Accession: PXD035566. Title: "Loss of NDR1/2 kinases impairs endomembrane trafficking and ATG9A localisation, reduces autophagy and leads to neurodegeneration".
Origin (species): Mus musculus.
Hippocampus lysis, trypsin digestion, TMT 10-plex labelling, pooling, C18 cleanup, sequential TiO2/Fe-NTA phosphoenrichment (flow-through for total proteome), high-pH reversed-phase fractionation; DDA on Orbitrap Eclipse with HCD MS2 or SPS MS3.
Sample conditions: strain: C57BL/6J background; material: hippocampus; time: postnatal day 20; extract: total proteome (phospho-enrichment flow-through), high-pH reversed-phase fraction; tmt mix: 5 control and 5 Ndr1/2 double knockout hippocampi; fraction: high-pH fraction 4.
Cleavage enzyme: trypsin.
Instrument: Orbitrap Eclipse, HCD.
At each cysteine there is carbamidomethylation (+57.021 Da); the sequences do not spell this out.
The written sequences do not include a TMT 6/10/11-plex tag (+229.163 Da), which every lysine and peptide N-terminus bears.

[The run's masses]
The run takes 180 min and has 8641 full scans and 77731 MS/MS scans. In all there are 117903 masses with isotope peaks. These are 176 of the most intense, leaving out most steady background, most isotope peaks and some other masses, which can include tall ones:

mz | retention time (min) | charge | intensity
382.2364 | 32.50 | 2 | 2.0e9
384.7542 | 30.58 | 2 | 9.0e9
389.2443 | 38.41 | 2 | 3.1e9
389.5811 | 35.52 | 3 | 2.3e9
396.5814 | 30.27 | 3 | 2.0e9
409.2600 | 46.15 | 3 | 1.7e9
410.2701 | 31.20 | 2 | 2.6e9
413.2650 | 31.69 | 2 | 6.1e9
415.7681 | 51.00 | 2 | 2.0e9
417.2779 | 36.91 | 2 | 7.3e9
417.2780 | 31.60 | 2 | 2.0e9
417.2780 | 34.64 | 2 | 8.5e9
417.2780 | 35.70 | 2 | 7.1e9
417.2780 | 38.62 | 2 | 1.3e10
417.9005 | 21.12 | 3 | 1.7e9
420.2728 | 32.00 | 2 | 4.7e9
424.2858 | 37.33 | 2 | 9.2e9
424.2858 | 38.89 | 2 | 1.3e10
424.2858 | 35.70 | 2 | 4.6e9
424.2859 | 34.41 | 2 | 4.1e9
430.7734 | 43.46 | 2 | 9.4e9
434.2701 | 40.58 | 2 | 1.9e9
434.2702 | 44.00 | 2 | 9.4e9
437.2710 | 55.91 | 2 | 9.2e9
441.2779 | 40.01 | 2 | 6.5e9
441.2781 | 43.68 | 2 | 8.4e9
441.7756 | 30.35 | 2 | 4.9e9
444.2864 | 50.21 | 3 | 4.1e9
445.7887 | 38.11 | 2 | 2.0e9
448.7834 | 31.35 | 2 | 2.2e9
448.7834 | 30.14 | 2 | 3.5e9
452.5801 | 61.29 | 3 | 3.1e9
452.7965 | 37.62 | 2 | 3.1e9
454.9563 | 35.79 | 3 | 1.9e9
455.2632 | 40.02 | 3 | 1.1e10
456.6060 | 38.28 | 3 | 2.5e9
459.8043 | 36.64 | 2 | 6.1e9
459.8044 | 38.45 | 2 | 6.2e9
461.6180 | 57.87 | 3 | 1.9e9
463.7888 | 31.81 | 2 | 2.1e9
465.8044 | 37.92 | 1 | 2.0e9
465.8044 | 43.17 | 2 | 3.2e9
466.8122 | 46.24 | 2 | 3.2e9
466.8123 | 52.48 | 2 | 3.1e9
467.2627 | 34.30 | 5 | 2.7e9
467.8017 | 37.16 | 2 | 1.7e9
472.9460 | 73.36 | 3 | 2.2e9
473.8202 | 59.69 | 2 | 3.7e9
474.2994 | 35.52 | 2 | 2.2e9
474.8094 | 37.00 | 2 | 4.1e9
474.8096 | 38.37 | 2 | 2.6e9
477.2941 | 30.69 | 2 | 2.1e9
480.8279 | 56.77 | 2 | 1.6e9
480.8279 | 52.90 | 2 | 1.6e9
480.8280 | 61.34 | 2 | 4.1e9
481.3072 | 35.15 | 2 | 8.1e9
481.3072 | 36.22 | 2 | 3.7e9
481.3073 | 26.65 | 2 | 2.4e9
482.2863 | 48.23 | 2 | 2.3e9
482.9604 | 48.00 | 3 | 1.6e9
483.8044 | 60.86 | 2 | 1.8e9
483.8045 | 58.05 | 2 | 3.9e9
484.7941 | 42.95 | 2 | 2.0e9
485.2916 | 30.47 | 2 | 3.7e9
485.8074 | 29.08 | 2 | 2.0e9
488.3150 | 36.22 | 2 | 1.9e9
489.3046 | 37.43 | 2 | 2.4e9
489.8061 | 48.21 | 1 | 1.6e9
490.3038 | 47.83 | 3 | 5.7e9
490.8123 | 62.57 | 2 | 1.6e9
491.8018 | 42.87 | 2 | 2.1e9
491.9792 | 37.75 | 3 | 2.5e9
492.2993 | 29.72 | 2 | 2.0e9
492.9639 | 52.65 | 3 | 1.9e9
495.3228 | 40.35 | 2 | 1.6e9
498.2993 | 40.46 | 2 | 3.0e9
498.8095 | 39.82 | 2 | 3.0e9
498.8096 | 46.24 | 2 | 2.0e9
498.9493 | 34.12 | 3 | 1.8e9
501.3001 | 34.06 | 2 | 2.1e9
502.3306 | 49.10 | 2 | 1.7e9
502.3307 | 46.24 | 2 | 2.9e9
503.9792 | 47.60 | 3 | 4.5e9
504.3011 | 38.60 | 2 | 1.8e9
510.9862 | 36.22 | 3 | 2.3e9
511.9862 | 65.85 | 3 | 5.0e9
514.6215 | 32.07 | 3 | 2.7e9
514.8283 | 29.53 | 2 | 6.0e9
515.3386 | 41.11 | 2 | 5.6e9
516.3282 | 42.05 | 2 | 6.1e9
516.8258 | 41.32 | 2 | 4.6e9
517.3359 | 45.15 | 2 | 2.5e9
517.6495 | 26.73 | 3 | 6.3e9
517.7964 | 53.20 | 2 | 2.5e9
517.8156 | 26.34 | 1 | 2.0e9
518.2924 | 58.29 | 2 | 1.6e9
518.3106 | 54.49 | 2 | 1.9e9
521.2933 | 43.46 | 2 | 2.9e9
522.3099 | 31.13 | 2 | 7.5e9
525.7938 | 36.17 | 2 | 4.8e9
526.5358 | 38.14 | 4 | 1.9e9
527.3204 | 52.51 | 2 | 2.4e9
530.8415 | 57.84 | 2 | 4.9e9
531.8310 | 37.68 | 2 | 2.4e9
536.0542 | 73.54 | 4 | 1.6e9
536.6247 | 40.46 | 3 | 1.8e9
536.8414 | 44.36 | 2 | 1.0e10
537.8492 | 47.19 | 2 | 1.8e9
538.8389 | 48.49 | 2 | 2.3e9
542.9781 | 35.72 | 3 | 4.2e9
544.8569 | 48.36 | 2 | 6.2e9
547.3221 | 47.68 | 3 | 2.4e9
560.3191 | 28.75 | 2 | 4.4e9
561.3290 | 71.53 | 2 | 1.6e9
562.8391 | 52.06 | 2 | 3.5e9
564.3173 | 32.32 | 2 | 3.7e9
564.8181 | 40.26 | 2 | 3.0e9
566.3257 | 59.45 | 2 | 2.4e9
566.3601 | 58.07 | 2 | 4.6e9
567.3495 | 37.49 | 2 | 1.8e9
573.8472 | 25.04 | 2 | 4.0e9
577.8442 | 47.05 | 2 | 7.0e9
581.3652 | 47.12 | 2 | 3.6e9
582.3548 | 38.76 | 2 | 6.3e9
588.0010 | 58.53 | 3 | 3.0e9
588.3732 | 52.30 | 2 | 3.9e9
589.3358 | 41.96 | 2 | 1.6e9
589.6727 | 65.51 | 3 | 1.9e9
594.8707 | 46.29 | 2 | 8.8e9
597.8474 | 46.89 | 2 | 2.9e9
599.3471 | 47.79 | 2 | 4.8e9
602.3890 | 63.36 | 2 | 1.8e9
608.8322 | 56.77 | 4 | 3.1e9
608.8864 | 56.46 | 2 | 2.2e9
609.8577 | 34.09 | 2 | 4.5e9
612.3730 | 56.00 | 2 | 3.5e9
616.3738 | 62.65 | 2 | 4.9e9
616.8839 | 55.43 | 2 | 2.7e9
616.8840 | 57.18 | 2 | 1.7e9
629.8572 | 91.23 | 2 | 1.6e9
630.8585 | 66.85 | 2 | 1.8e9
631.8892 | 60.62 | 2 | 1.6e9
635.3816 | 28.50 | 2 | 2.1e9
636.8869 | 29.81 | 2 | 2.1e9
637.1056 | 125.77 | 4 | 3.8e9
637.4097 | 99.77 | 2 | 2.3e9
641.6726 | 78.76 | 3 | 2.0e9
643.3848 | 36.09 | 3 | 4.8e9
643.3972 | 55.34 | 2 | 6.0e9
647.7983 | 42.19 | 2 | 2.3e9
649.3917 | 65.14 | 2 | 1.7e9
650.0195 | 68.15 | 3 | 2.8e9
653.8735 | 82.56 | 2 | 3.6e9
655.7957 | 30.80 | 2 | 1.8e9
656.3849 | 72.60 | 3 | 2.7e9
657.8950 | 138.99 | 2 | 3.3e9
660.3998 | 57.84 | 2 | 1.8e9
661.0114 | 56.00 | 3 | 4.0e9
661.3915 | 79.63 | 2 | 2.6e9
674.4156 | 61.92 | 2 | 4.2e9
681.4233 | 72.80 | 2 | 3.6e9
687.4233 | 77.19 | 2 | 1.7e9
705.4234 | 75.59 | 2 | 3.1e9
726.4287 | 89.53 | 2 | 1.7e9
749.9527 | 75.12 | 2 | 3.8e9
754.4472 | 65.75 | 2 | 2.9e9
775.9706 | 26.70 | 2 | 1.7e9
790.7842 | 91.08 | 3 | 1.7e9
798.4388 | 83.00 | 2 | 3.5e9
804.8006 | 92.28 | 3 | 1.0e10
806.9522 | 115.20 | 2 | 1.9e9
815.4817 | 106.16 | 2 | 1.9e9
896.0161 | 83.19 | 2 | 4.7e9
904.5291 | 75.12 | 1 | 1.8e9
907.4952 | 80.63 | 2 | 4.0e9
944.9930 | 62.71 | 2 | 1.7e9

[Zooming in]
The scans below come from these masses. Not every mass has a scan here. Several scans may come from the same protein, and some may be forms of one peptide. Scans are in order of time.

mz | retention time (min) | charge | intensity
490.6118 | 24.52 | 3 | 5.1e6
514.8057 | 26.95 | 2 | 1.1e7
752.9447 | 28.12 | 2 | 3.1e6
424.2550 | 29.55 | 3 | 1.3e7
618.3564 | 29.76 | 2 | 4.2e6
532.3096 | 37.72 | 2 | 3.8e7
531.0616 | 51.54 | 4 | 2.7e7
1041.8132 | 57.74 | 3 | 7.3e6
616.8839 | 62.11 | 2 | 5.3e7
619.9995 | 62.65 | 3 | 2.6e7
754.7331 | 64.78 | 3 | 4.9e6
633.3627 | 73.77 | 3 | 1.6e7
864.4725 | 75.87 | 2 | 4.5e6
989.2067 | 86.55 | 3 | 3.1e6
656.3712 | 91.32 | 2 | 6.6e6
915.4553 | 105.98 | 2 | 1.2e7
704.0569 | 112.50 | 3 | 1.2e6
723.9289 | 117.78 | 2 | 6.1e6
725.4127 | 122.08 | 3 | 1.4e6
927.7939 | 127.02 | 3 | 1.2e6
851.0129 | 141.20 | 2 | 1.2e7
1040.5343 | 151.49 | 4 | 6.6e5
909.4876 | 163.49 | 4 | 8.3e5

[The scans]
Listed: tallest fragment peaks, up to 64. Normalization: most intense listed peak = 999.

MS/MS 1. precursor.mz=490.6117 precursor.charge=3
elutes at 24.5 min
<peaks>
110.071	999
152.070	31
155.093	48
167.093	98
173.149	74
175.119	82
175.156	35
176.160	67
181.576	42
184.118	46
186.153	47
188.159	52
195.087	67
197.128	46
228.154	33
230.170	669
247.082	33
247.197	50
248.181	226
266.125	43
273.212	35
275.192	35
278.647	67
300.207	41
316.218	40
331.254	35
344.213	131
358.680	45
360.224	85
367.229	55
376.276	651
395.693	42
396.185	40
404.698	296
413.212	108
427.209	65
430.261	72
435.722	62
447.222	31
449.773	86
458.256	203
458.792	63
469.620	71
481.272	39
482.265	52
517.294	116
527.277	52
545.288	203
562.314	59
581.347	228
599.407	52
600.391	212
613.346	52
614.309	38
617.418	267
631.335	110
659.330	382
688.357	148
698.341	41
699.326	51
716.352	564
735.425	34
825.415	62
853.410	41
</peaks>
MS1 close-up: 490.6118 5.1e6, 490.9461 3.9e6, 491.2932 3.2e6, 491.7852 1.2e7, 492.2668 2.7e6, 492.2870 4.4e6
Sequence: NNSNGHQLK (confident)
Fragment ions: H immonium at 110.071 | int GH-CO at 167.093 | int GH at 195.087 | intact tag at 230.170 | int HQ at 266.125 | a1 at 316.218 | b1 at 344.213 | y1 at 376.276 | b6++ at 427.209 | a2 at 430.261 | b2 at 458.256 | a3 at 517.294 | b3-H2O at 527.277 | b3 at 545.288 | y3-H2O at 599.407 | y3-NH3 at 600.391 | y3 at 617.418 | a4 at 631.335 | b4 at 659.330 | a5 at 688.357 | b5-H2O at 698.341 | b5-NH3 at 699.326 | b5 at 716.352 | a6 at 825.415 | b6 at 853.410

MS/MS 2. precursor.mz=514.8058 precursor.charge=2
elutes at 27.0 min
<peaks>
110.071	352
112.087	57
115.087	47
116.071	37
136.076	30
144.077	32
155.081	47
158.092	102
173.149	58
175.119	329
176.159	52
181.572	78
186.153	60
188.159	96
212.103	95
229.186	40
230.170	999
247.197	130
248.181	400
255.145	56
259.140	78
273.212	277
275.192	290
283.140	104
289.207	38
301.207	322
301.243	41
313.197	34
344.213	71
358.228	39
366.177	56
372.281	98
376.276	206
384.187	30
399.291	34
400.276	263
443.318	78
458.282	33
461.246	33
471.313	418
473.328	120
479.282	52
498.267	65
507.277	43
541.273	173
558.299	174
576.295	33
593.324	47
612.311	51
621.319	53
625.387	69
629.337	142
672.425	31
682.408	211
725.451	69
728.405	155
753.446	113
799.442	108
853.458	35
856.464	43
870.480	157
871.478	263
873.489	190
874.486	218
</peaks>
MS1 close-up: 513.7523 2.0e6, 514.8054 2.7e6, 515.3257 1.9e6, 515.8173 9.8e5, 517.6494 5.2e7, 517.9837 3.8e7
Sequence: AVAPGGATR (confident)
Fragment ions: R-NH3 immonium at 112.087 | y1-NH3 at 158.092 | y1 at 175.119 | int PGG at 212.103 | intact tag at 230.170 | y2-NH3 at 259.140 | a1 at 273.212 | int APGG at 283.140 | b1 at 301.207 | a2 at 372.281 | int PGGAT at 384.187 | b2 at 400.276 | a3 at 443.318 | y5 at 461.246 | b3 at 471.313 | y6-NH3 at 541.273 | y6 at 558.299 | y7-NH3 at 612.311 | b5 at 625.387 | y7 at 629.337 | b6 at 682.408 | a7 at 725.451 | y8 at 728.405 | b7 at 753.446

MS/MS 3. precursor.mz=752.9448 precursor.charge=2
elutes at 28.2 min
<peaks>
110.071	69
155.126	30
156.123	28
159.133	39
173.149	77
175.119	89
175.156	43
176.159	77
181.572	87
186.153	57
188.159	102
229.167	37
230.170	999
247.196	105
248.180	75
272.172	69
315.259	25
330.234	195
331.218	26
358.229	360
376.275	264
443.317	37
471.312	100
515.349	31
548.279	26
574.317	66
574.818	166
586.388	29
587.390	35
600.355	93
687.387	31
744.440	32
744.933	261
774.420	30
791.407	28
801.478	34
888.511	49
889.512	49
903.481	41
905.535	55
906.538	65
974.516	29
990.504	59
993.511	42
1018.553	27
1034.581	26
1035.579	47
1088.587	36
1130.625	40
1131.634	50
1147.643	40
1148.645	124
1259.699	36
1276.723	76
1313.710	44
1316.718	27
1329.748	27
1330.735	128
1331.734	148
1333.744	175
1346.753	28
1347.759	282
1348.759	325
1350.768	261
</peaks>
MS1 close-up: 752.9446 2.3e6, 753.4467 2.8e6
Sequence: QLESSQARK (confident)
Fragment ions: intact tag at 230.170 | a1 at 330.234 | b1 at 358.229 | y1 at 376.275 | a2 at 443.317 | b2 at 471.312 | y2-NH3 at 515.349 | y3-NH3 at 586.388 | b3 at 600.355 | b4 at 687.387 | b5 at 774.420 | y5-NH3 at 801.478 | y6-NH3 at 888.511 | y6-NH3 isotope at 889.512 | y6 at 905.535 | y7 at 1034.581

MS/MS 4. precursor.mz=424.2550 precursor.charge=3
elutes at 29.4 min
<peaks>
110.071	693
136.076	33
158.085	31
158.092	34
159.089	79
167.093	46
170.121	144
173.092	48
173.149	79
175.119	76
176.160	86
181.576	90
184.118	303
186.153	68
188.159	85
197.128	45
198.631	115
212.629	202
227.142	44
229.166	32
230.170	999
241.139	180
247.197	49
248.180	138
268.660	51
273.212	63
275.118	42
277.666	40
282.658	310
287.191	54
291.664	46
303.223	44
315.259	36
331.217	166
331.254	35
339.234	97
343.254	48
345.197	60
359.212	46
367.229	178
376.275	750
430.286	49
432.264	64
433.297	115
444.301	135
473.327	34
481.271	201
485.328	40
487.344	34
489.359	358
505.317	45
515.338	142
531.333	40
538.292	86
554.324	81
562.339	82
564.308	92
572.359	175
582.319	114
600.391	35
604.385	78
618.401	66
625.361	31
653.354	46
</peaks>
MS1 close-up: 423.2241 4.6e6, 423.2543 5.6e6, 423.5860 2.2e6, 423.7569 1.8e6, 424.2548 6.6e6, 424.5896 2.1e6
Sequence: HGGTAELK (confident)
Fragment ions: H immonium at 110.071 | int TA at 173.092 | b1++ at 184.118 | b2++ at 212.629 | intact tag at 230.170 | b3++ at 241.139 | b4-H2O++ at 282.658 | b4++ at 291.664 | a1 at 339.234 | b1 at 367.229 | y1 at 376.275 | b3 at 481.271 | y2 at 489.359 | a4 at 554.324 | b4-H2O at 564.308 | b4 at 582.319 | y3-H2O at 600.391 | y3 at 618.401 | a5 at 625.361 | b5 at 653.354

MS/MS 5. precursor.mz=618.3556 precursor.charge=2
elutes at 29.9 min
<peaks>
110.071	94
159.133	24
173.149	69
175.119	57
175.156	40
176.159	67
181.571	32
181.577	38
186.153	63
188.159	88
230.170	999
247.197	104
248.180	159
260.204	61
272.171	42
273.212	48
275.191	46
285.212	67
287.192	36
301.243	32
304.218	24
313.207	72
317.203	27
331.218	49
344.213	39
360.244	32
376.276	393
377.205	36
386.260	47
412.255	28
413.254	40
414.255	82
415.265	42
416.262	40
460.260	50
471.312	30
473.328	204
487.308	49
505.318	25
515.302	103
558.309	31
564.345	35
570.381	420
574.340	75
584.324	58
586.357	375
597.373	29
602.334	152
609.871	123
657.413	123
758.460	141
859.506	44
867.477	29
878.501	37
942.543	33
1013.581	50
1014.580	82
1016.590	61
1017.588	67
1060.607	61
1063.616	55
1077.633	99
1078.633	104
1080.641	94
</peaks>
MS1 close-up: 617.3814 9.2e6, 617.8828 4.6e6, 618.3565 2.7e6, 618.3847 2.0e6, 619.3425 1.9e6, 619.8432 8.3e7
Sequence: M[+15.9949]TTSPPK (confident)
Fragment ions: intact tag at 230.170 | y1 at 376.276 | b1 at 377.205 | b2-CH4SO at 414.255 | y2 at 473.328 | b3-CH4SO at 515.302 | y3 at 570.381 | prec-CH4SO++ at 586.357 | b4-CH4SO at 602.334 | y4 at 657.413 | y5 at 758.460 | y6 at 859.506

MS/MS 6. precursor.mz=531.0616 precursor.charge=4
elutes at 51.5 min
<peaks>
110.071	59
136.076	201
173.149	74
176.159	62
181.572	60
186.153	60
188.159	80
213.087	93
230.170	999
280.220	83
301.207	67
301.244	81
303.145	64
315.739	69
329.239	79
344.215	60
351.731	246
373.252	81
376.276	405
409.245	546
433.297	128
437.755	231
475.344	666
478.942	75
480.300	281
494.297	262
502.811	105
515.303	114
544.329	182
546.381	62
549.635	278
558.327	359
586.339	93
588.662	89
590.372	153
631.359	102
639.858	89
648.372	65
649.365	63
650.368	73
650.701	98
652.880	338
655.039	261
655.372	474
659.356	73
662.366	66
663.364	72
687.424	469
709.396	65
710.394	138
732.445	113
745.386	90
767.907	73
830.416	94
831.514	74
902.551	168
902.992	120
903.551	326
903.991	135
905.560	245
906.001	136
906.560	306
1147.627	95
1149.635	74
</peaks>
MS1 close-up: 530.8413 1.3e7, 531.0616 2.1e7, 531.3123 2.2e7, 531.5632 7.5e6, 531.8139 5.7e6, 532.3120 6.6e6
Sequence: KDDGLQYRPDVK (confident)
Fragment ions: Y immonium at 136.076 | int PD at 213.087 | intact tag at 230.170 | y4++ at 344.215 | b2++ at 351.731 | y1 at 376.276 | b3++ at 409.245 | b4++ at 437.755 | y2 at 475.344 | b8+++ at 478.942 | b5++ at 494.297 | b10+++ at 549.635 | b6++ at 558.327 | y3 at 590.372 | b7++ at 639.858 | y9++ at 652.880 | y4 at 687.424 | b8-NH3++ at 709.396 | y10++ at 710.394 | y11++ at 767.907

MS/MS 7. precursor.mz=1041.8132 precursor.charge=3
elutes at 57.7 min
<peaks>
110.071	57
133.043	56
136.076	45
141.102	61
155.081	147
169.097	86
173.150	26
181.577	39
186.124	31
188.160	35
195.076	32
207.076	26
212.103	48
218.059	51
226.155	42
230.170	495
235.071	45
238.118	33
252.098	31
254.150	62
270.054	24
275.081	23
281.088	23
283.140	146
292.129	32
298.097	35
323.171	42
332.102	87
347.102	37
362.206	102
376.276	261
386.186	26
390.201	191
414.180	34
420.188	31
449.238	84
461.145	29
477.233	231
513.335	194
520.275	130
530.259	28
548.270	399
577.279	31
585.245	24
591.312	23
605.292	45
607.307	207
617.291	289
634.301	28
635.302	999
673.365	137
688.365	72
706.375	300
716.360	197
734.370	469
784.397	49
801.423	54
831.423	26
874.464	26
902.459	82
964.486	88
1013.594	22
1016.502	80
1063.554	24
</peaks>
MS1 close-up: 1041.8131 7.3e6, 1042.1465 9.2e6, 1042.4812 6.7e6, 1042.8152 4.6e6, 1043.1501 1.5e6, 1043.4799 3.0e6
Sequence: CSASVPANPGVCGNCGENVYQCHK (confident)
Fragment ions: H immonium at 110.071 | C(cam) immonium at 133.043 | Y immonium at 136.076 | int PA-CO at 141.102 | int PG at 155.081 | int PA at 169.097 | int NP at 212.103 | int CG at 218.059 | intact tag at 230.170 | int PGV at 254.150 | int NC at 275.081 | int PAN at 283.140 | int YQ at 292.129 | int CH at 298.097 | int CGN at 332.102 | int CGE at 347.102 | a1 at 362.206 | y1 at 376.276 | b1 at 390.201 | int PGVC at 414.180 | a2 at 449.238 | int NCGE at 461.145 | b2 at 477.233 | y2 at 513.335 | a3 at 520.275 | b3-H2O at 530.259 | b3 at 548.270 | int PGVCGN at 585.245 | a4 at 607.307 | b4-H2O at 617.291 | b4 at 635.302 | y3 at 673.365 | a5 at 706.375 | b5-H2O at 716.360 | b5 at 734.370 | y4-NH3 at 784.397 | y4 at 801.423 | b6 at 831.423 | a7 at 874.464 | b7 at 902.459 | y5 at 964.486 | b8 at 1016.502 | y6 at 1063.554

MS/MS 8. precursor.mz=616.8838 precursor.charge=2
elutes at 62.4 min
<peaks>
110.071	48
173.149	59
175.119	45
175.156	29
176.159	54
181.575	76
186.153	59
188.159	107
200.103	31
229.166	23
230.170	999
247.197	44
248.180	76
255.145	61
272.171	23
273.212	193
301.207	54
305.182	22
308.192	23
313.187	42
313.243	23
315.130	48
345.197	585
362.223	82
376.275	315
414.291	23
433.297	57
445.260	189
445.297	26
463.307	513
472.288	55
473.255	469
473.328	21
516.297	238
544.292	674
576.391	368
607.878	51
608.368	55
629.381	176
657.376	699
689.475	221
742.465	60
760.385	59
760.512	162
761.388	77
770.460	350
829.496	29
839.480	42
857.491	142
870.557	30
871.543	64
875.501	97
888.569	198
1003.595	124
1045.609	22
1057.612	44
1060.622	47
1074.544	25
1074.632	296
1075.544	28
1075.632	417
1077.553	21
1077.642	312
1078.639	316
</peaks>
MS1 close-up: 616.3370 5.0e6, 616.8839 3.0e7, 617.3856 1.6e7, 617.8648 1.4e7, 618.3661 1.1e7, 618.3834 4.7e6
Sequence: DQALLSK (confident)
Fragment ions: int QA at 200.103 | intact tag at 230.170 | int QAL at 313.187 | b1 at 345.197 | y1 at 376.275 | a2 at 445.260 | y2-H2O at 445.297 | y2 at 463.307 | b2 at 473.255 | a3 at 516.297 | b3 at 544.292 | y3 at 576.391 | prec-H2O++ at 607.878 | prec-NH3++ at 608.368 | a4 at 629.381 | b4 at 657.376 | y4 at 689.475 | a5 at 742.465 | y5 at 760.512 | b5 at 770.460 | a6 at 829.496 | b6-H2O at 839.480 | b6 at 857.491 | y6-H2O at 870.557 | y6-NH3 at 871.543 | y6 at 888.569

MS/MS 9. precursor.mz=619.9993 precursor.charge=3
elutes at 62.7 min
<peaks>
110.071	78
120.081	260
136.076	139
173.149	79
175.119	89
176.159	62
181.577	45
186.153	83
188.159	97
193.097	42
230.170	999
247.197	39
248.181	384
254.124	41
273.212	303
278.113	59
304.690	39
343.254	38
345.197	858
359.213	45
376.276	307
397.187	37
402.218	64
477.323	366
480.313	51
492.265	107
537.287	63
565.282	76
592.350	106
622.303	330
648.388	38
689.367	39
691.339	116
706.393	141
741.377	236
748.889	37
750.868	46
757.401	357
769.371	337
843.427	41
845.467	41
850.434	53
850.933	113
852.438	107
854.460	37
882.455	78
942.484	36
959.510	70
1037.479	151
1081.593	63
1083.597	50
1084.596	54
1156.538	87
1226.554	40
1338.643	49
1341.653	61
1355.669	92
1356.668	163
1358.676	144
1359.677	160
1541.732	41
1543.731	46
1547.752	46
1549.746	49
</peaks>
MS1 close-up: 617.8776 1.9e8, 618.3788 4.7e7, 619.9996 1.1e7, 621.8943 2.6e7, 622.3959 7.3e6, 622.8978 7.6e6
Sequence: N[+0.9840]GYGFINRNDTK (confident)
Fragment ions: F immonium at 120.081 | Y immonium at 136.076 | intact tag at 230.170 | int GYG at 278.113 | b1 at 345.197 | y1 at 376.276 | b2 at 402.218 | y2 at 477.323 | a3 at 537.287 | b3 at 565.282 | y3 at 592.350 | b4 at 622.303 | y4-NH3 at 689.367 | b10++ at 691.339 | y4 at 706.393 | a5 at 741.377 | y11-NH3++ at 748.889 | y11++ at 757.401 | b5 at 769.371 | y5-NH3 at 845.467 | a6 at 854.460 | b6 at 882.455 | y6-NH3 at 959.510

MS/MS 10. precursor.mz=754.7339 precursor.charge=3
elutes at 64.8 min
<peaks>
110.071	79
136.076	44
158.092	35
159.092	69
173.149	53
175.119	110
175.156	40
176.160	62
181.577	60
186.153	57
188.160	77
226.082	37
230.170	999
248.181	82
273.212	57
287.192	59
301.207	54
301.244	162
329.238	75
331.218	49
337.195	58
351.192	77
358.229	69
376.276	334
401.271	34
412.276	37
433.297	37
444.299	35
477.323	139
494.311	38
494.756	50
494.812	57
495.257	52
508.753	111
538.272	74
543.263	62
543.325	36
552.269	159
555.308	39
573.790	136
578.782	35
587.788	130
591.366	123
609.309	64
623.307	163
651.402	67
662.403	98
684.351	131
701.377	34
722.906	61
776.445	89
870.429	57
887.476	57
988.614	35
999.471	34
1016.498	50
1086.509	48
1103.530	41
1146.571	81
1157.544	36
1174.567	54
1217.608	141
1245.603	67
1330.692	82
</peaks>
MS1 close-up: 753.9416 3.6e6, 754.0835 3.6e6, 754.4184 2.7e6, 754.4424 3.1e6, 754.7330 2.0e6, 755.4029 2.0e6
Sequence: GREEWESAALQNANTK (confident)
Fragment ions: W immonium at 159.092 | intact tag at 230.170 | b1 at 287.192 | b4++ at 351.192 | y1 at 376.276 | y2 at 477.323 | b6++ at 508.753 | b7-H2O++ at 543.263 | b7++ at 552.269 | b3-NH3 at 555.308 | b8-H2O++ at 578.782 | b8++ at 587.788 | y3 at 591.366 | b9++ at 623.307 | y4 at 662.403 | b4-NH3 at 684.351 | b4 at 701.377 | y5 at 776.445 | b5-NH3 at 870.429 | y6-NH3 at 887.476 | b6-NH3 at 999.471 | b6 at 1016.498 | b7-NH3 at 1086.509 | b7 at 1103.530 | a8 at 1146.571 | b8-NH3 at 1157.544 | b8 at 1174.567 | a9 at 1217.608 | b9 at 1245.603

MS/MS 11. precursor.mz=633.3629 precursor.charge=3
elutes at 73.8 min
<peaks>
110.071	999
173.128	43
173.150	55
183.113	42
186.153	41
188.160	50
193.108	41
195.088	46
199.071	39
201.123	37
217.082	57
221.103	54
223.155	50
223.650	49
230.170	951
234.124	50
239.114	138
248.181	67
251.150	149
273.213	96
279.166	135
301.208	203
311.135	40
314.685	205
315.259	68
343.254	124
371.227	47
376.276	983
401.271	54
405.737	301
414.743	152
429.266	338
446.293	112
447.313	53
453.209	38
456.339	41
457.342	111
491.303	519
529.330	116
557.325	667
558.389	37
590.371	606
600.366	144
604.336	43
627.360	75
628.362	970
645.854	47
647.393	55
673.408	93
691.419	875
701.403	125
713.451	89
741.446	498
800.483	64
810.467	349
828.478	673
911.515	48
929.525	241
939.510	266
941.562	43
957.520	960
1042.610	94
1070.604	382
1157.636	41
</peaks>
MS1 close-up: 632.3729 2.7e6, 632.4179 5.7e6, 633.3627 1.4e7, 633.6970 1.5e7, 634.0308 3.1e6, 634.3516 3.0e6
Sequence: AQQALSELHTVDK (confident)
Fragment ions: H immonium at 110.071 | int LS-CO at 173.128 | int LS-H2O at 183.113 | int SE-H2O at 199.071 | int LS at 201.123 | int SE at 217.082 | int HT-H2O at 221.103 | int LH-CO at 223.155 | intact tag at 230.170 | int HT at 239.114 | int LH at 251.150 | a1 at 273.213 | b1 at 301.208 | y1 at 376.276 | a2 at 401.271 | y5-H2O++ at 405.737 | y5++ at 414.743 | b2 at 429.266 | int HTVD at 453.209 | y2 at 491.303 | a3 at 529.330 | b3 at 557.325 | y3 at 590.371 | a4 at 600.366 | b9++ at 604.336 | prec-H2O+++ at 627.360 | b4 at 628.362 | b10-H2O++ at 645.854 | y4-H2O at 673.408 | y4 at 691.419 | a5 at 713.451 | b5 at 741.446 | a6 at 800.483 | b6-H2O at 810.467 | b6 at 828.478 | a7 at 929.525 | b7-H2O at 939.510 | y6 at 941.562 | b7 at 957.520 | a8 at 1042.610 | b8 at 1070.604 | y8 at 1157.636

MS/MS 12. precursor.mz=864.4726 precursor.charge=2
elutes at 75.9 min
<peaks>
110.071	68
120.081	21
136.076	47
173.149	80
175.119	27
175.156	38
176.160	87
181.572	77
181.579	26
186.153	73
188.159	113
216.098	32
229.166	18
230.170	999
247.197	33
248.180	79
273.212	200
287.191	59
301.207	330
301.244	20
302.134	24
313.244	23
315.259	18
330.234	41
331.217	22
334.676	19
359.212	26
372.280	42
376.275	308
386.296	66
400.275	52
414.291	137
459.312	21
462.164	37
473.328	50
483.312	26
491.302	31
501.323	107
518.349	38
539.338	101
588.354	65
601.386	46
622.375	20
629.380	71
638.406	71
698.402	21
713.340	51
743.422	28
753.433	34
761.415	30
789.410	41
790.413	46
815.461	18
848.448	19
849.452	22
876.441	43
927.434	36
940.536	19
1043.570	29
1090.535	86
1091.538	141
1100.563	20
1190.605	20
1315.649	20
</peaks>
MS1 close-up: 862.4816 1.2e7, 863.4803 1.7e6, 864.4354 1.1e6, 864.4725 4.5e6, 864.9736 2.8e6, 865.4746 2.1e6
Sequence: GITQNALDYM[+15.9949]K (confident)
Fragment ions: Y immonium at 136.076 | intact tag at 230.170 | b1 at 287.191 | a2 at 372.280 | y1 at 376.275 | b2 at 400.275 | y2-CH4SO at 459.312 | a3 at 473.328 | b3-H2O at 483.312 | b3 at 501.323 | a4 at 601.386 | y3-CH4SO at 622.375 | b4 at 629.380 | b5 at 743.422

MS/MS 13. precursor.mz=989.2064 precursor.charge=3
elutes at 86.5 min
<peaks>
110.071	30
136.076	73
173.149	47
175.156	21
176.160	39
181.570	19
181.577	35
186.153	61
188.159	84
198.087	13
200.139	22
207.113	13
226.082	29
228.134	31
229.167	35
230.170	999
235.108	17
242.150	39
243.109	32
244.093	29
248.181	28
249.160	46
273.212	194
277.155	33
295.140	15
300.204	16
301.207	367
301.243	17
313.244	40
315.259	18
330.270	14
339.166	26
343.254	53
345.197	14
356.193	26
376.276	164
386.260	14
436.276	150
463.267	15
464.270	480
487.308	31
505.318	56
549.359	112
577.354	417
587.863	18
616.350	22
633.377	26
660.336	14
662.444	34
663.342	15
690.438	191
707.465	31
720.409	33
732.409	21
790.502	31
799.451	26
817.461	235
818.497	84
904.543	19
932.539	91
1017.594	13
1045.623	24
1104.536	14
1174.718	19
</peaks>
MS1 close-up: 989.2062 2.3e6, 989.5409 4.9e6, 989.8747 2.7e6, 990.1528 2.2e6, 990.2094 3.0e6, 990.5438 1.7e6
Sequence: AYLLQNLNEEGSTEKPSQEK (confident)
Fragment ions: Y immonium at 136.076 | int NL-CO at 200.139 | int NE-H2O at 226.082 | int NL at 228.134 | intact tag at 230.170 | int LQ at 242.150 | int QN at 243.109 | int NE at 244.093 | int YL-CO at 249.160 | a1 at 273.212 | int YL at 277.155 | b1 at 301.207 | int LQN at 356.193 | y1 at 376.276 | a2 at 436.276 | b2 at 464.270 | y2-H2O at 487.308 | y2 at 505.318 | a3 at 549.359 | b3 at 577.354 | y6++ at 587.863 | y3-NH3 at 616.350 | y3 at 633.377 | a4 at 662.444 | b4 at 690.438 | y4 at 720.409 | a5 at 790.502 | y5-H2O at 799.451 | y5 at 817.461 | b5 at 818.497 | a6 at 904.543 | b6 at 932.539 | b7 at 1045.623 | y6 at 1174.718

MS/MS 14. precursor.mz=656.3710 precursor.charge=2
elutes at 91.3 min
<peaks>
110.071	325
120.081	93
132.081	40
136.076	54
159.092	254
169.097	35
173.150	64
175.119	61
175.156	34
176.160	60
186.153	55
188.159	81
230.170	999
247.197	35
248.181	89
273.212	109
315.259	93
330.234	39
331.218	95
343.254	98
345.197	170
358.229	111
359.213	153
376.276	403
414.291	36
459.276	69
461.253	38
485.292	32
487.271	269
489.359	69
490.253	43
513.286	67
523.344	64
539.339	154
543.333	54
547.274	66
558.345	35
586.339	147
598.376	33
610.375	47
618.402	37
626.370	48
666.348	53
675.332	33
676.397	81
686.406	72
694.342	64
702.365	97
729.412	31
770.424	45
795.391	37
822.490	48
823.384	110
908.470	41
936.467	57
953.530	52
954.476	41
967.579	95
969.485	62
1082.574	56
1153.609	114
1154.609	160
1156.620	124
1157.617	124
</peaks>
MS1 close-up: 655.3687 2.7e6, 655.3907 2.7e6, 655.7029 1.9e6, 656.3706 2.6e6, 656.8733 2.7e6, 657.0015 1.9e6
Sequence: EMGFELK (confident)
Fragment ions: F immonium at 120.081 | intact tag at 230.170 | a1 at 331.218 | b1 at 359.213 | y1 at 376.276 | y2 at 489.359 | b2 at 490.253 | b3 at 547.274 | y3 at 618.402 | a4 at 666.348 | b4 at 694.342 | a5 at 795.391 | y5 at 822.490 | b5 at 823.384 | a6 at 908.470 | b6 at 936.467 | y6 at 953.530

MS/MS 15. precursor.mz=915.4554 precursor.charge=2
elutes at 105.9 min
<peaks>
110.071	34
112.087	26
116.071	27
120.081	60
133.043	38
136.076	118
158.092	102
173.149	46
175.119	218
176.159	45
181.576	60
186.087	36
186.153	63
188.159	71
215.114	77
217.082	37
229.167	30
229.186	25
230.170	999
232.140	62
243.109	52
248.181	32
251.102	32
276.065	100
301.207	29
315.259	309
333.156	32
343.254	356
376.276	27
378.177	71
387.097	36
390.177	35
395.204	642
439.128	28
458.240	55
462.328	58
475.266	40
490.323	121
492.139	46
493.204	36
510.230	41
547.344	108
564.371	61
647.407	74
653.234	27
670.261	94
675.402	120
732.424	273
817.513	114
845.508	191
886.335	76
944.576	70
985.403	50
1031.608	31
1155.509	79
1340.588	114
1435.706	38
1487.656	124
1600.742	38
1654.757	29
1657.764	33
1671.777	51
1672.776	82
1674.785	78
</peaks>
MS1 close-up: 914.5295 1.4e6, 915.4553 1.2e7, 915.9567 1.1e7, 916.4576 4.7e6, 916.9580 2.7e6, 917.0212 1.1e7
Sequence: LFGQGLVSECDYGR (confident)
Fragment ions: R-NH3 immonium at 112.087 | F immonium at 120.081 | C(cam) immonium at 133.043 | Y immonium at 136.076 | y1-NH3 at 158.092 | y1 at 175.119 | int GQ at 186.087 | y2-NH3 at 215.114 | int SE at 217.082 | intact tag at 230.170 | y2 at 232.140 | int GQG at 243.109 | int CD at 276.065 | a1 at 315.259 | int FGQ at 333.156 | b1 at 343.254 | y3-NH3 at 378.177 | int FGQG at 390.177 | y3 at 395.204 | int CDY at 439.128 | a2 at 462.328 | b2 at 490.323 | int SECD at 492.139 | y8++ at 493.204 | y4 at 510.230 | b3 at 547.344 | a4 at 647.407 | y5-NH3 at 653.234 | y5 at 670.261 | b4 at 675.402 | b5 at 732.424 | a6 at 817.513 | b6 at 845.508 | y7 at 886.335 | b7 at 944.576 | y8 at 985.403 | b8 at 1031.608 | y10 at 1155.509 | y12 at 1340.588 | b11 at 1435.706 | y13 at 1487.656

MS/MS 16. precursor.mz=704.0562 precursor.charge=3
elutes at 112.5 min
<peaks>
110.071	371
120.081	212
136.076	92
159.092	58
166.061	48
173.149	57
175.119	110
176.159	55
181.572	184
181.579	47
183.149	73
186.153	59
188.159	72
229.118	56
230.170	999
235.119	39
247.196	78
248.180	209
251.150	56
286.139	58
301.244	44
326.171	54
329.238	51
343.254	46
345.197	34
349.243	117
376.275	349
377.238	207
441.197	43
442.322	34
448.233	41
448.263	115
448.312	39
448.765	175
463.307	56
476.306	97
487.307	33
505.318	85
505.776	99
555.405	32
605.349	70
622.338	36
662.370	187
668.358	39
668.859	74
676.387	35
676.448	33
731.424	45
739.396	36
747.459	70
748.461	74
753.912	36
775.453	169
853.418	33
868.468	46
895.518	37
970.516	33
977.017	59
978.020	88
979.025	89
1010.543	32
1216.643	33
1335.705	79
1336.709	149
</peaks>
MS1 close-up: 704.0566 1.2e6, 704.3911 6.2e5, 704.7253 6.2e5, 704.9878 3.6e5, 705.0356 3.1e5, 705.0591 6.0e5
Sequence: FVEGLPIN[+0.9840]DFSREK (probable)
Fragment ions: F immonium at 120.081 | intact tag at 230.170 | int VEG at 286.139 | int PIN[+0.9840] at 326.171 | a1 at 349.243 | y1 at 376.275 | b1 at 377.238 | int PIN[+0.9840]D at 441.197 | y5++ at 448.263 | a2 at 448.312 | b2 at 476.306 | y2-H2O at 487.307 | y2 at 505.318 | y6++ at 505.776 | b3 at 605.349 | b4 at 662.370 | y9++ at 668.358 | y4-NH3 at 731.424 | a5 at 747.459 | b5 at 775.453 | y5 at 895.518 | y6 at 1010.543 | y9 at 1335.705

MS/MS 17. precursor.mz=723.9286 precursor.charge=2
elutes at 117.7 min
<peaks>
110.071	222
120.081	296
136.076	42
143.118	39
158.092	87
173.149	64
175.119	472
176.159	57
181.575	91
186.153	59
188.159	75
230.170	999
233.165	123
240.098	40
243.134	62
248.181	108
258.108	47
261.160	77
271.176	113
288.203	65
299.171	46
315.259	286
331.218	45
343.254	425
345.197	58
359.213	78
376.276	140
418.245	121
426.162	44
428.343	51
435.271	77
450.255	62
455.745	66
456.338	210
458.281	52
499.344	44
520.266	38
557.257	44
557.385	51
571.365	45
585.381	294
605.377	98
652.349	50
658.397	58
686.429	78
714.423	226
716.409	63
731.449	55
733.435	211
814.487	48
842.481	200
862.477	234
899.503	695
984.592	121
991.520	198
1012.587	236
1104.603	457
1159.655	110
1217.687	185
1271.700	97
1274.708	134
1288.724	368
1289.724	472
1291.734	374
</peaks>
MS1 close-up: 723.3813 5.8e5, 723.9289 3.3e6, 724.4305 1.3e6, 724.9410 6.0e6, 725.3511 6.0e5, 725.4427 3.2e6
Sequence: LLEEQGIFLR (confident)
Fragment ions: F immonium at 120.081 | y1-NH3 at 158.092 | y1 at 175.119 | intact tag at 230.170 | int IF-CO at 233.165 | int EQ-H2O at 240.098 | int LE at 243.134 | int EQ at 258.108 | int IF at 261.160 | y2-NH3 at 271.176 | y2 at 288.203 | int QGI at 299.171 | a1 at 315.259 | b1 at 343.254 | y3-NH3 at 418.245 | a2 at 428.343 | y3 at 435.271 | b2 at 456.338 | a3 at 557.385 | b3 at 585.381 | y5 at 605.377 | a4 at 686.429 | b4 at 714.423 | y6-NH3 at 716.409 | y6 at 733.435 | a5 at 814.487 | b5 at 842.481 | y7 at 862.477 | b6 at 899.503 | a7 at 984.592 | y8 at 991.520 | b7 at 1012.587 | y9 at 1104.603 | b8 at 1159.655

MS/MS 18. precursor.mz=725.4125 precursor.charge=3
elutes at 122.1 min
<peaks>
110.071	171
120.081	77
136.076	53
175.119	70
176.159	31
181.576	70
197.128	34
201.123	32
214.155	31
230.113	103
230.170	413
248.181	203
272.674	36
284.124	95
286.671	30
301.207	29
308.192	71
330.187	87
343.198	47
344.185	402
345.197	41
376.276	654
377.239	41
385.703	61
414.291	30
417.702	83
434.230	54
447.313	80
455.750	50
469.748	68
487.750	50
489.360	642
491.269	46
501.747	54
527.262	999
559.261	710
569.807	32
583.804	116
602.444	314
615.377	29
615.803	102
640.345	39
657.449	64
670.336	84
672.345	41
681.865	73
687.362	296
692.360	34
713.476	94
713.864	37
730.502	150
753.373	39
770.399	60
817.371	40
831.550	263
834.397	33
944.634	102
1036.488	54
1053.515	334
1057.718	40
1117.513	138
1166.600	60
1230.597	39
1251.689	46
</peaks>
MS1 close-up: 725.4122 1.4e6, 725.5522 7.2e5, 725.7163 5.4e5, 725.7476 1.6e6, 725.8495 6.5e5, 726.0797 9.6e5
Sequence: RGEDM[+15.9949]PADILTQILK (confident)
Fragment ions: int TQ at 230.113 | intact tag at 230.170 | int PAD at 284.124 | b3++ at 286.671 | int LTQ at 343.198 | b4++ at 344.185 | y1 at 376.276 | b5++ at 417.702 | y2 at 489.360 | b7++ at 501.747 | b8++ at 559.261 | y3 at 602.444 | b9++ at 615.803 | b4-NH3 at 670.336 | b10++ at 672.345 | b4 at 687.362 | y4-NH3 at 713.476 | b11-H2O++ at 713.864 | y4 at 730.502 | b5-CH4SO at 770.399 | b5-NH3 at 817.371 | y5 at 831.550 | b5 at 834.397 | y6 at 944.634 | b8-CH4SO at 1053.515 | y7 at 1057.718 | b8 at 1117.513 | b9-CH4SO at 1166.600 | b9 at 1230.597

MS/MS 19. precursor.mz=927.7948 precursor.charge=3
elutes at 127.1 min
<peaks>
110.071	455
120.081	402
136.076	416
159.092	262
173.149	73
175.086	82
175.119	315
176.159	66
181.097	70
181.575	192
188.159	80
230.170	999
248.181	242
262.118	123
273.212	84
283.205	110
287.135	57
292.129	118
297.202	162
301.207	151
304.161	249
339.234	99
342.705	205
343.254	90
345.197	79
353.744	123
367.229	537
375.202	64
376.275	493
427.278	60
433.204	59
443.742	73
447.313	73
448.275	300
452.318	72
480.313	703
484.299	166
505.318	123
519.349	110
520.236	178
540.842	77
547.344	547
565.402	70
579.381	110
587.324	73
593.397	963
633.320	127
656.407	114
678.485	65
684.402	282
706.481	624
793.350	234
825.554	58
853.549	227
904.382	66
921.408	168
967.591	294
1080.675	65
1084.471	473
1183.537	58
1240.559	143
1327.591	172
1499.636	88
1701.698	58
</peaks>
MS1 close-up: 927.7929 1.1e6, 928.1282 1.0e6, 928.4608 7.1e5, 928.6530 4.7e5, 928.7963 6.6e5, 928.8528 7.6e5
Sequence: HLLIFNLSDGDSGVYQCLSEER (confident)
Fragment ions: H immonium at 110.071 | F immonium at 120.081 | Y immonium at 136.076 | y1 at 175.119 | intact tag at 230.170 | int FN at 262.118 | y2-NH3 at 287.135 | int YQ at 292.129 | b3++ at 297.202 | y2 at 304.161 | a1 at 339.234 | b4++ at 353.744 | b1 at 367.229 | int IFN at 375.202 | b5++ at 427.278 | y3 at 433.204 | a2 at 452.318 | b2 at 480.313 | b6++ at 484.299 | y4 at 520.236 | b7++ at 540.842 | a3 at 565.402 | b3 at 593.397 | y5 at 633.320 | a4 at 678.485 | b4 at 706.481 | y6 at 793.350 | a5 at 825.554 | b5 at 853.549 | y7-NH3 at 904.382 | y7 at 921.408 | b6 at 967.591 | b7 at 1080.675 | y8 at 1084.471 | y9 at 1183.537 | y10 at 1240.559 | y11 at 1327.591 | y13 at 1499.636 | y15 at 1701.698

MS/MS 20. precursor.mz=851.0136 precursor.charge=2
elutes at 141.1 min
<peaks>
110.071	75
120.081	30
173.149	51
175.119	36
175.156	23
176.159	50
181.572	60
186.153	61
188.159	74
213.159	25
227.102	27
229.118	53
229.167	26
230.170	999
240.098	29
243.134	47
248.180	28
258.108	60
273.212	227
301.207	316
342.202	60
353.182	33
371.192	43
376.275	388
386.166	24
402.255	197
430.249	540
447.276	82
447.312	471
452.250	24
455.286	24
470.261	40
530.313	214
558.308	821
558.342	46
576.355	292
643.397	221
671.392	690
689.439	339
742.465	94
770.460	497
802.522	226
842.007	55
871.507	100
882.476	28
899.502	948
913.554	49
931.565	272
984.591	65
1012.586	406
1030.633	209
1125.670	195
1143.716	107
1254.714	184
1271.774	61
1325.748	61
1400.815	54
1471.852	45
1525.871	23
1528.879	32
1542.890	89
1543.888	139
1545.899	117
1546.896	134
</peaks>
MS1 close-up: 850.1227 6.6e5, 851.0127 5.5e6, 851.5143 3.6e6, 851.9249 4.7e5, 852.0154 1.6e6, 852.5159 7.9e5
Sequence: AEQLVEILEAK (confident)
Fragment ions: int LV at 213.159 | int VE at 229.118 | intact tag at 230.170 | int EQ-H2O at 240.098 | int EI at 243.134 | int EQ at 258.108 | a1 at 273.212 | b1 at 301.207 | int LVE at 342.202 | int EQL-H2O at 353.182 | int EQL at 371.192 | y1 at 376.275 | a2 at 402.255 | b2 at 430.249 | y2 at 447.312 | int LVEI at 455.286 | int EQLV at 470.261 | a3 at 530.313 | b3 at 558.308 | y3-H2O at 558.342 | y3 at 576.355 | a4 at 643.397 | b4 at 671.392 | y4 at 689.439 | a5 at 742.465 | b5 at 770.460 | y5 at 802.522 | prec-H2O++ at 842.007 | a6 at 871.507 | b6-NH3 at 882.476 | b6 at 899.502 | y6-H2O at 913.554 | y6 at 931.565 | a7 at 984.591 | b7 at 1012.586 | y7 at 1030.633 | b8 at 1125.670 | y8 at 1143.716 | b9 at 1254.714 | y9 at 1271.774 | b10 at 1325.748 | y10 at 1400.815

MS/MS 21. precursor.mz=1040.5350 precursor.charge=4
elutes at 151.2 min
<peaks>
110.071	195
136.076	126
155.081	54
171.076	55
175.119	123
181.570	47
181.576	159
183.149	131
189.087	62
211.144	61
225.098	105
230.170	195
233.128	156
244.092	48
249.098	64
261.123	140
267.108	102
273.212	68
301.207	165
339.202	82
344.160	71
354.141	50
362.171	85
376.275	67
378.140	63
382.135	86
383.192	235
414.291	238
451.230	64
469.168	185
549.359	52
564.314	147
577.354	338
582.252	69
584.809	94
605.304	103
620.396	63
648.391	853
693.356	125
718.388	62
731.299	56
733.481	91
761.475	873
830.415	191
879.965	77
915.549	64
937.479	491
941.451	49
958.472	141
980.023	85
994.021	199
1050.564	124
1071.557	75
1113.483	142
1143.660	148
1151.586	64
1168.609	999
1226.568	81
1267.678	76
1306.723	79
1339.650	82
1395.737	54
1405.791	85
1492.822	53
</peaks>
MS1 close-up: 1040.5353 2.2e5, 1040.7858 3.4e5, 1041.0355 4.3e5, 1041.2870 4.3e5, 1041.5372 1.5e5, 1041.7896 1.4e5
Sequence: ALYAIPGLDYVSHEDILPYTSTDQVPIQHELFER (confident)
Fragment ions: H immonium at 110.071 | Y immonium at 136.076 | int PG at 155.081 | int TS-H2O at 171.076 | y1 at 175.119 | int IP-CO at 183.149 | int TS at 189.087 | int IP at 211.144 | int SH at 225.098 | intact tag at 230.170 | int PY-CO at 233.128 | int DQ at 244.092 | int HE-H2O at 249.098 | int PY at 261.123 | int HE at 267.108 | a1 at 273.212 | b1 at 301.207 | int PIQ at 339.202 | int PYT-H2O at 344.160 | int SHE at 354.141 | int PYT at 362.171 | int HED at 382.135 | int PGLD at 383.192 | b2 at 414.291 | y3 at 451.230 | int SHED at 469.168 | a3 at 549.359 | y4 at 564.314 | b3 at 577.354 | y9++ at 584.809 | int PIQHE at 605.304 | a4 at 620.396 | b4 at 648.391 | y5 at 693.356 | int PIQHEL at 718.388 | a5 at 733.481 | b5 at 761.475 | y6 at 830.415 | b14++ at 879.965 | b7 at 915.549 | b15++ at 937.479 | y7-NH3 at 941.451 | y7 at 958.472 | b16++ at 994.021 | b17++ at 1050.564 | y8 at 1071.557 | b9 at 1143.660 | y9-NH3 at 1151.586 | y9 at 1168.609 | y10 at 1267.678 | b10 at 1306.723 | y11 at 1395.737 | b11 at 1405.791 | b12 at 1492.822

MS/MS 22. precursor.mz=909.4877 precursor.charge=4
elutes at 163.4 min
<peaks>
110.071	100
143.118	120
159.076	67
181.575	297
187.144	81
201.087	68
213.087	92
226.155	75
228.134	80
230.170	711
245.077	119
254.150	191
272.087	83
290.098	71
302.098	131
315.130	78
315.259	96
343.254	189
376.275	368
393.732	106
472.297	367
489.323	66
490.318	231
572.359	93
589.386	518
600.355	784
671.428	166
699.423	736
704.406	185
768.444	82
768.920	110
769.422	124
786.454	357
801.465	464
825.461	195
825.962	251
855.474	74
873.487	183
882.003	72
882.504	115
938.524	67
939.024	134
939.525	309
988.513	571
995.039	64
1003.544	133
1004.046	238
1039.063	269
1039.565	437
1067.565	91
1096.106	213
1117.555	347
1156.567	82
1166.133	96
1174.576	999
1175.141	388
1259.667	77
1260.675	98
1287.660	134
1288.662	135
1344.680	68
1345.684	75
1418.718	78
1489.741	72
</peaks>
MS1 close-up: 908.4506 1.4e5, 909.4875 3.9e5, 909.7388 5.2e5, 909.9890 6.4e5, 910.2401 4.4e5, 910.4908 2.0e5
Sequence: LEQVSSDEGIGTLAENLLEALREHPDVNK (confident)
Fragment ions: H immonium at 110.071 | int GT at 159.076 | int AE at 201.087 | int PD at 213.087 | int QV at 228.134 | intact tag at 230.170 | int DE at 245.077 | int SSD-H2O at 272.087 | int SSD at 290.098 | int DEG at 302.098 | int AEN at 315.130 | a1 at 315.259 | b1 at 343.254 | y1 at 376.275 | b2 at 472.297 | y2 at 490.318 | a3 at 572.359 | y3 at 589.386 | b3 at 600.355 | a4 at 671.428 | b4 at 699.423 | y4 at 704.406 | b5-H2O at 768.444 | y11++ at 768.920 | b5-NH3 at 769.422 | b5 at 786.454 | y5 at 801.465 | y12++ at 825.461 | y12++ isotope at 825.962 | b6-H2O at 855.474 | b6 at 873.487 | y13++ at 882.003 | y13++ isotope at 882.504 | y6 at 938.524 | y14++ at 939.024 | b7 at 988.513 | y15-NH3++ at 995.039 | y15++ at 1003.544 | y15++ isotope at 1004.046 | y16++ at 1039.063 | y16++ isotope at 1039.565 | y7 at 1067.565 | b8 at 1117.555 | b9-H2O at 1156.567 | y19-NH3++ at 1166.133 | b9 at 1174.576 | a10 at 1259.667 | a10 isotope at 1260.675 | b10 at 1287.660 | b10 isotope at 1288.662 | b11 at 1344.680 | b11 isotope at 1345.684

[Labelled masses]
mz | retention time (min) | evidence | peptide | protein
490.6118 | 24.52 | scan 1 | NNSNGHQLK | Ubr4
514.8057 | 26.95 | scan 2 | AVAPGGATR | Ubr4
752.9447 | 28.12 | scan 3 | QLESSQARK | Ubr4
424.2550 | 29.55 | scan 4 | HGGTAELK | Sema4d
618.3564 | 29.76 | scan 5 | M[+15.9949]TTSPPK | Ubr4
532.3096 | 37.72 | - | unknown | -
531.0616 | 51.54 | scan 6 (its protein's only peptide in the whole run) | KDDGLQYRPDVK | Tmeff1 (rests on one peptide)
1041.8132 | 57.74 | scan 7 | CSASVPANPGVCGNCGENVYQCHK | Ubr4
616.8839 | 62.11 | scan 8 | DQALLSK | Ubr4
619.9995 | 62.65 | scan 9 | N[+0.9840]GYGFINRNDTK | Ybx1 (or a close relative)
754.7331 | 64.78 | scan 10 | GREEWESAALQNANTK | Ubr4
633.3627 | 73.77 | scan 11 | AQQALSELHTVDK | Ubr4
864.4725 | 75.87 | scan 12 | GITQNALDYM[+15.9949]K | Ubr4
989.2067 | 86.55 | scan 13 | AYLLQNLNEEGSTEKPSQEK | Ubr4
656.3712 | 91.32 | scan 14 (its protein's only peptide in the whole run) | EMGFELK | Ubap1 (rests on one peptide)
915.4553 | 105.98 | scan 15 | LFGQGLVSECDYGR | Cyp46a1
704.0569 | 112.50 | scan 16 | FVEGLPIN[+0.9840]DFSREK | Mdh1
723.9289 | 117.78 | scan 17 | LLEEQGIFLR | Ubr4
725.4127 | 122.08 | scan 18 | RGEDM[+15.9949]PADILTQILK | Cyp46a1
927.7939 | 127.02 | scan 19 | HLLIFNLSDGDSGVYQCLSEER | Sema4d
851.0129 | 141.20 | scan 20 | AEQLVEILEAK | Cyp46a1
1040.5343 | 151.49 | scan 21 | ALYAIPGLDYVSHEDILPYTSTDQVPIQHELFER | Poldip2
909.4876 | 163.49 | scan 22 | LEQVSSDEGIGTLAENLLEALREHPDVNK | Ubr4

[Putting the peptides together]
- Scans 1, 2, 3, 5, 7, 8, 10, 11, 12, 13, 17 and 22: 12 peptides of E3 ubiquitin-protein ligase UBR4 (Ubr4, A2AN08). These scans cover residues 1174-1193, 1386-1394, 1470-1476, 1836-1848, 2542-2548, 3240-3249, 3660-3683, 4668-4676, 4683-4693, 4748-4776, 4897-4912 and 5067-5075 of its 5180 residues.
- Scans 4 and 19: 2 peptides of Semaphorin-4D (Sema4d, O09126). These scans cover residues 568-575 and 608-629 of its 861 residues.
- Scans 15, 18 and 20: 3 peptides of Cholesterol 24-hydroxylase (Cyp46a1, Q9WVK8). These scans cover residues 120-133, 161-171 and 267-281 of its 500 residues.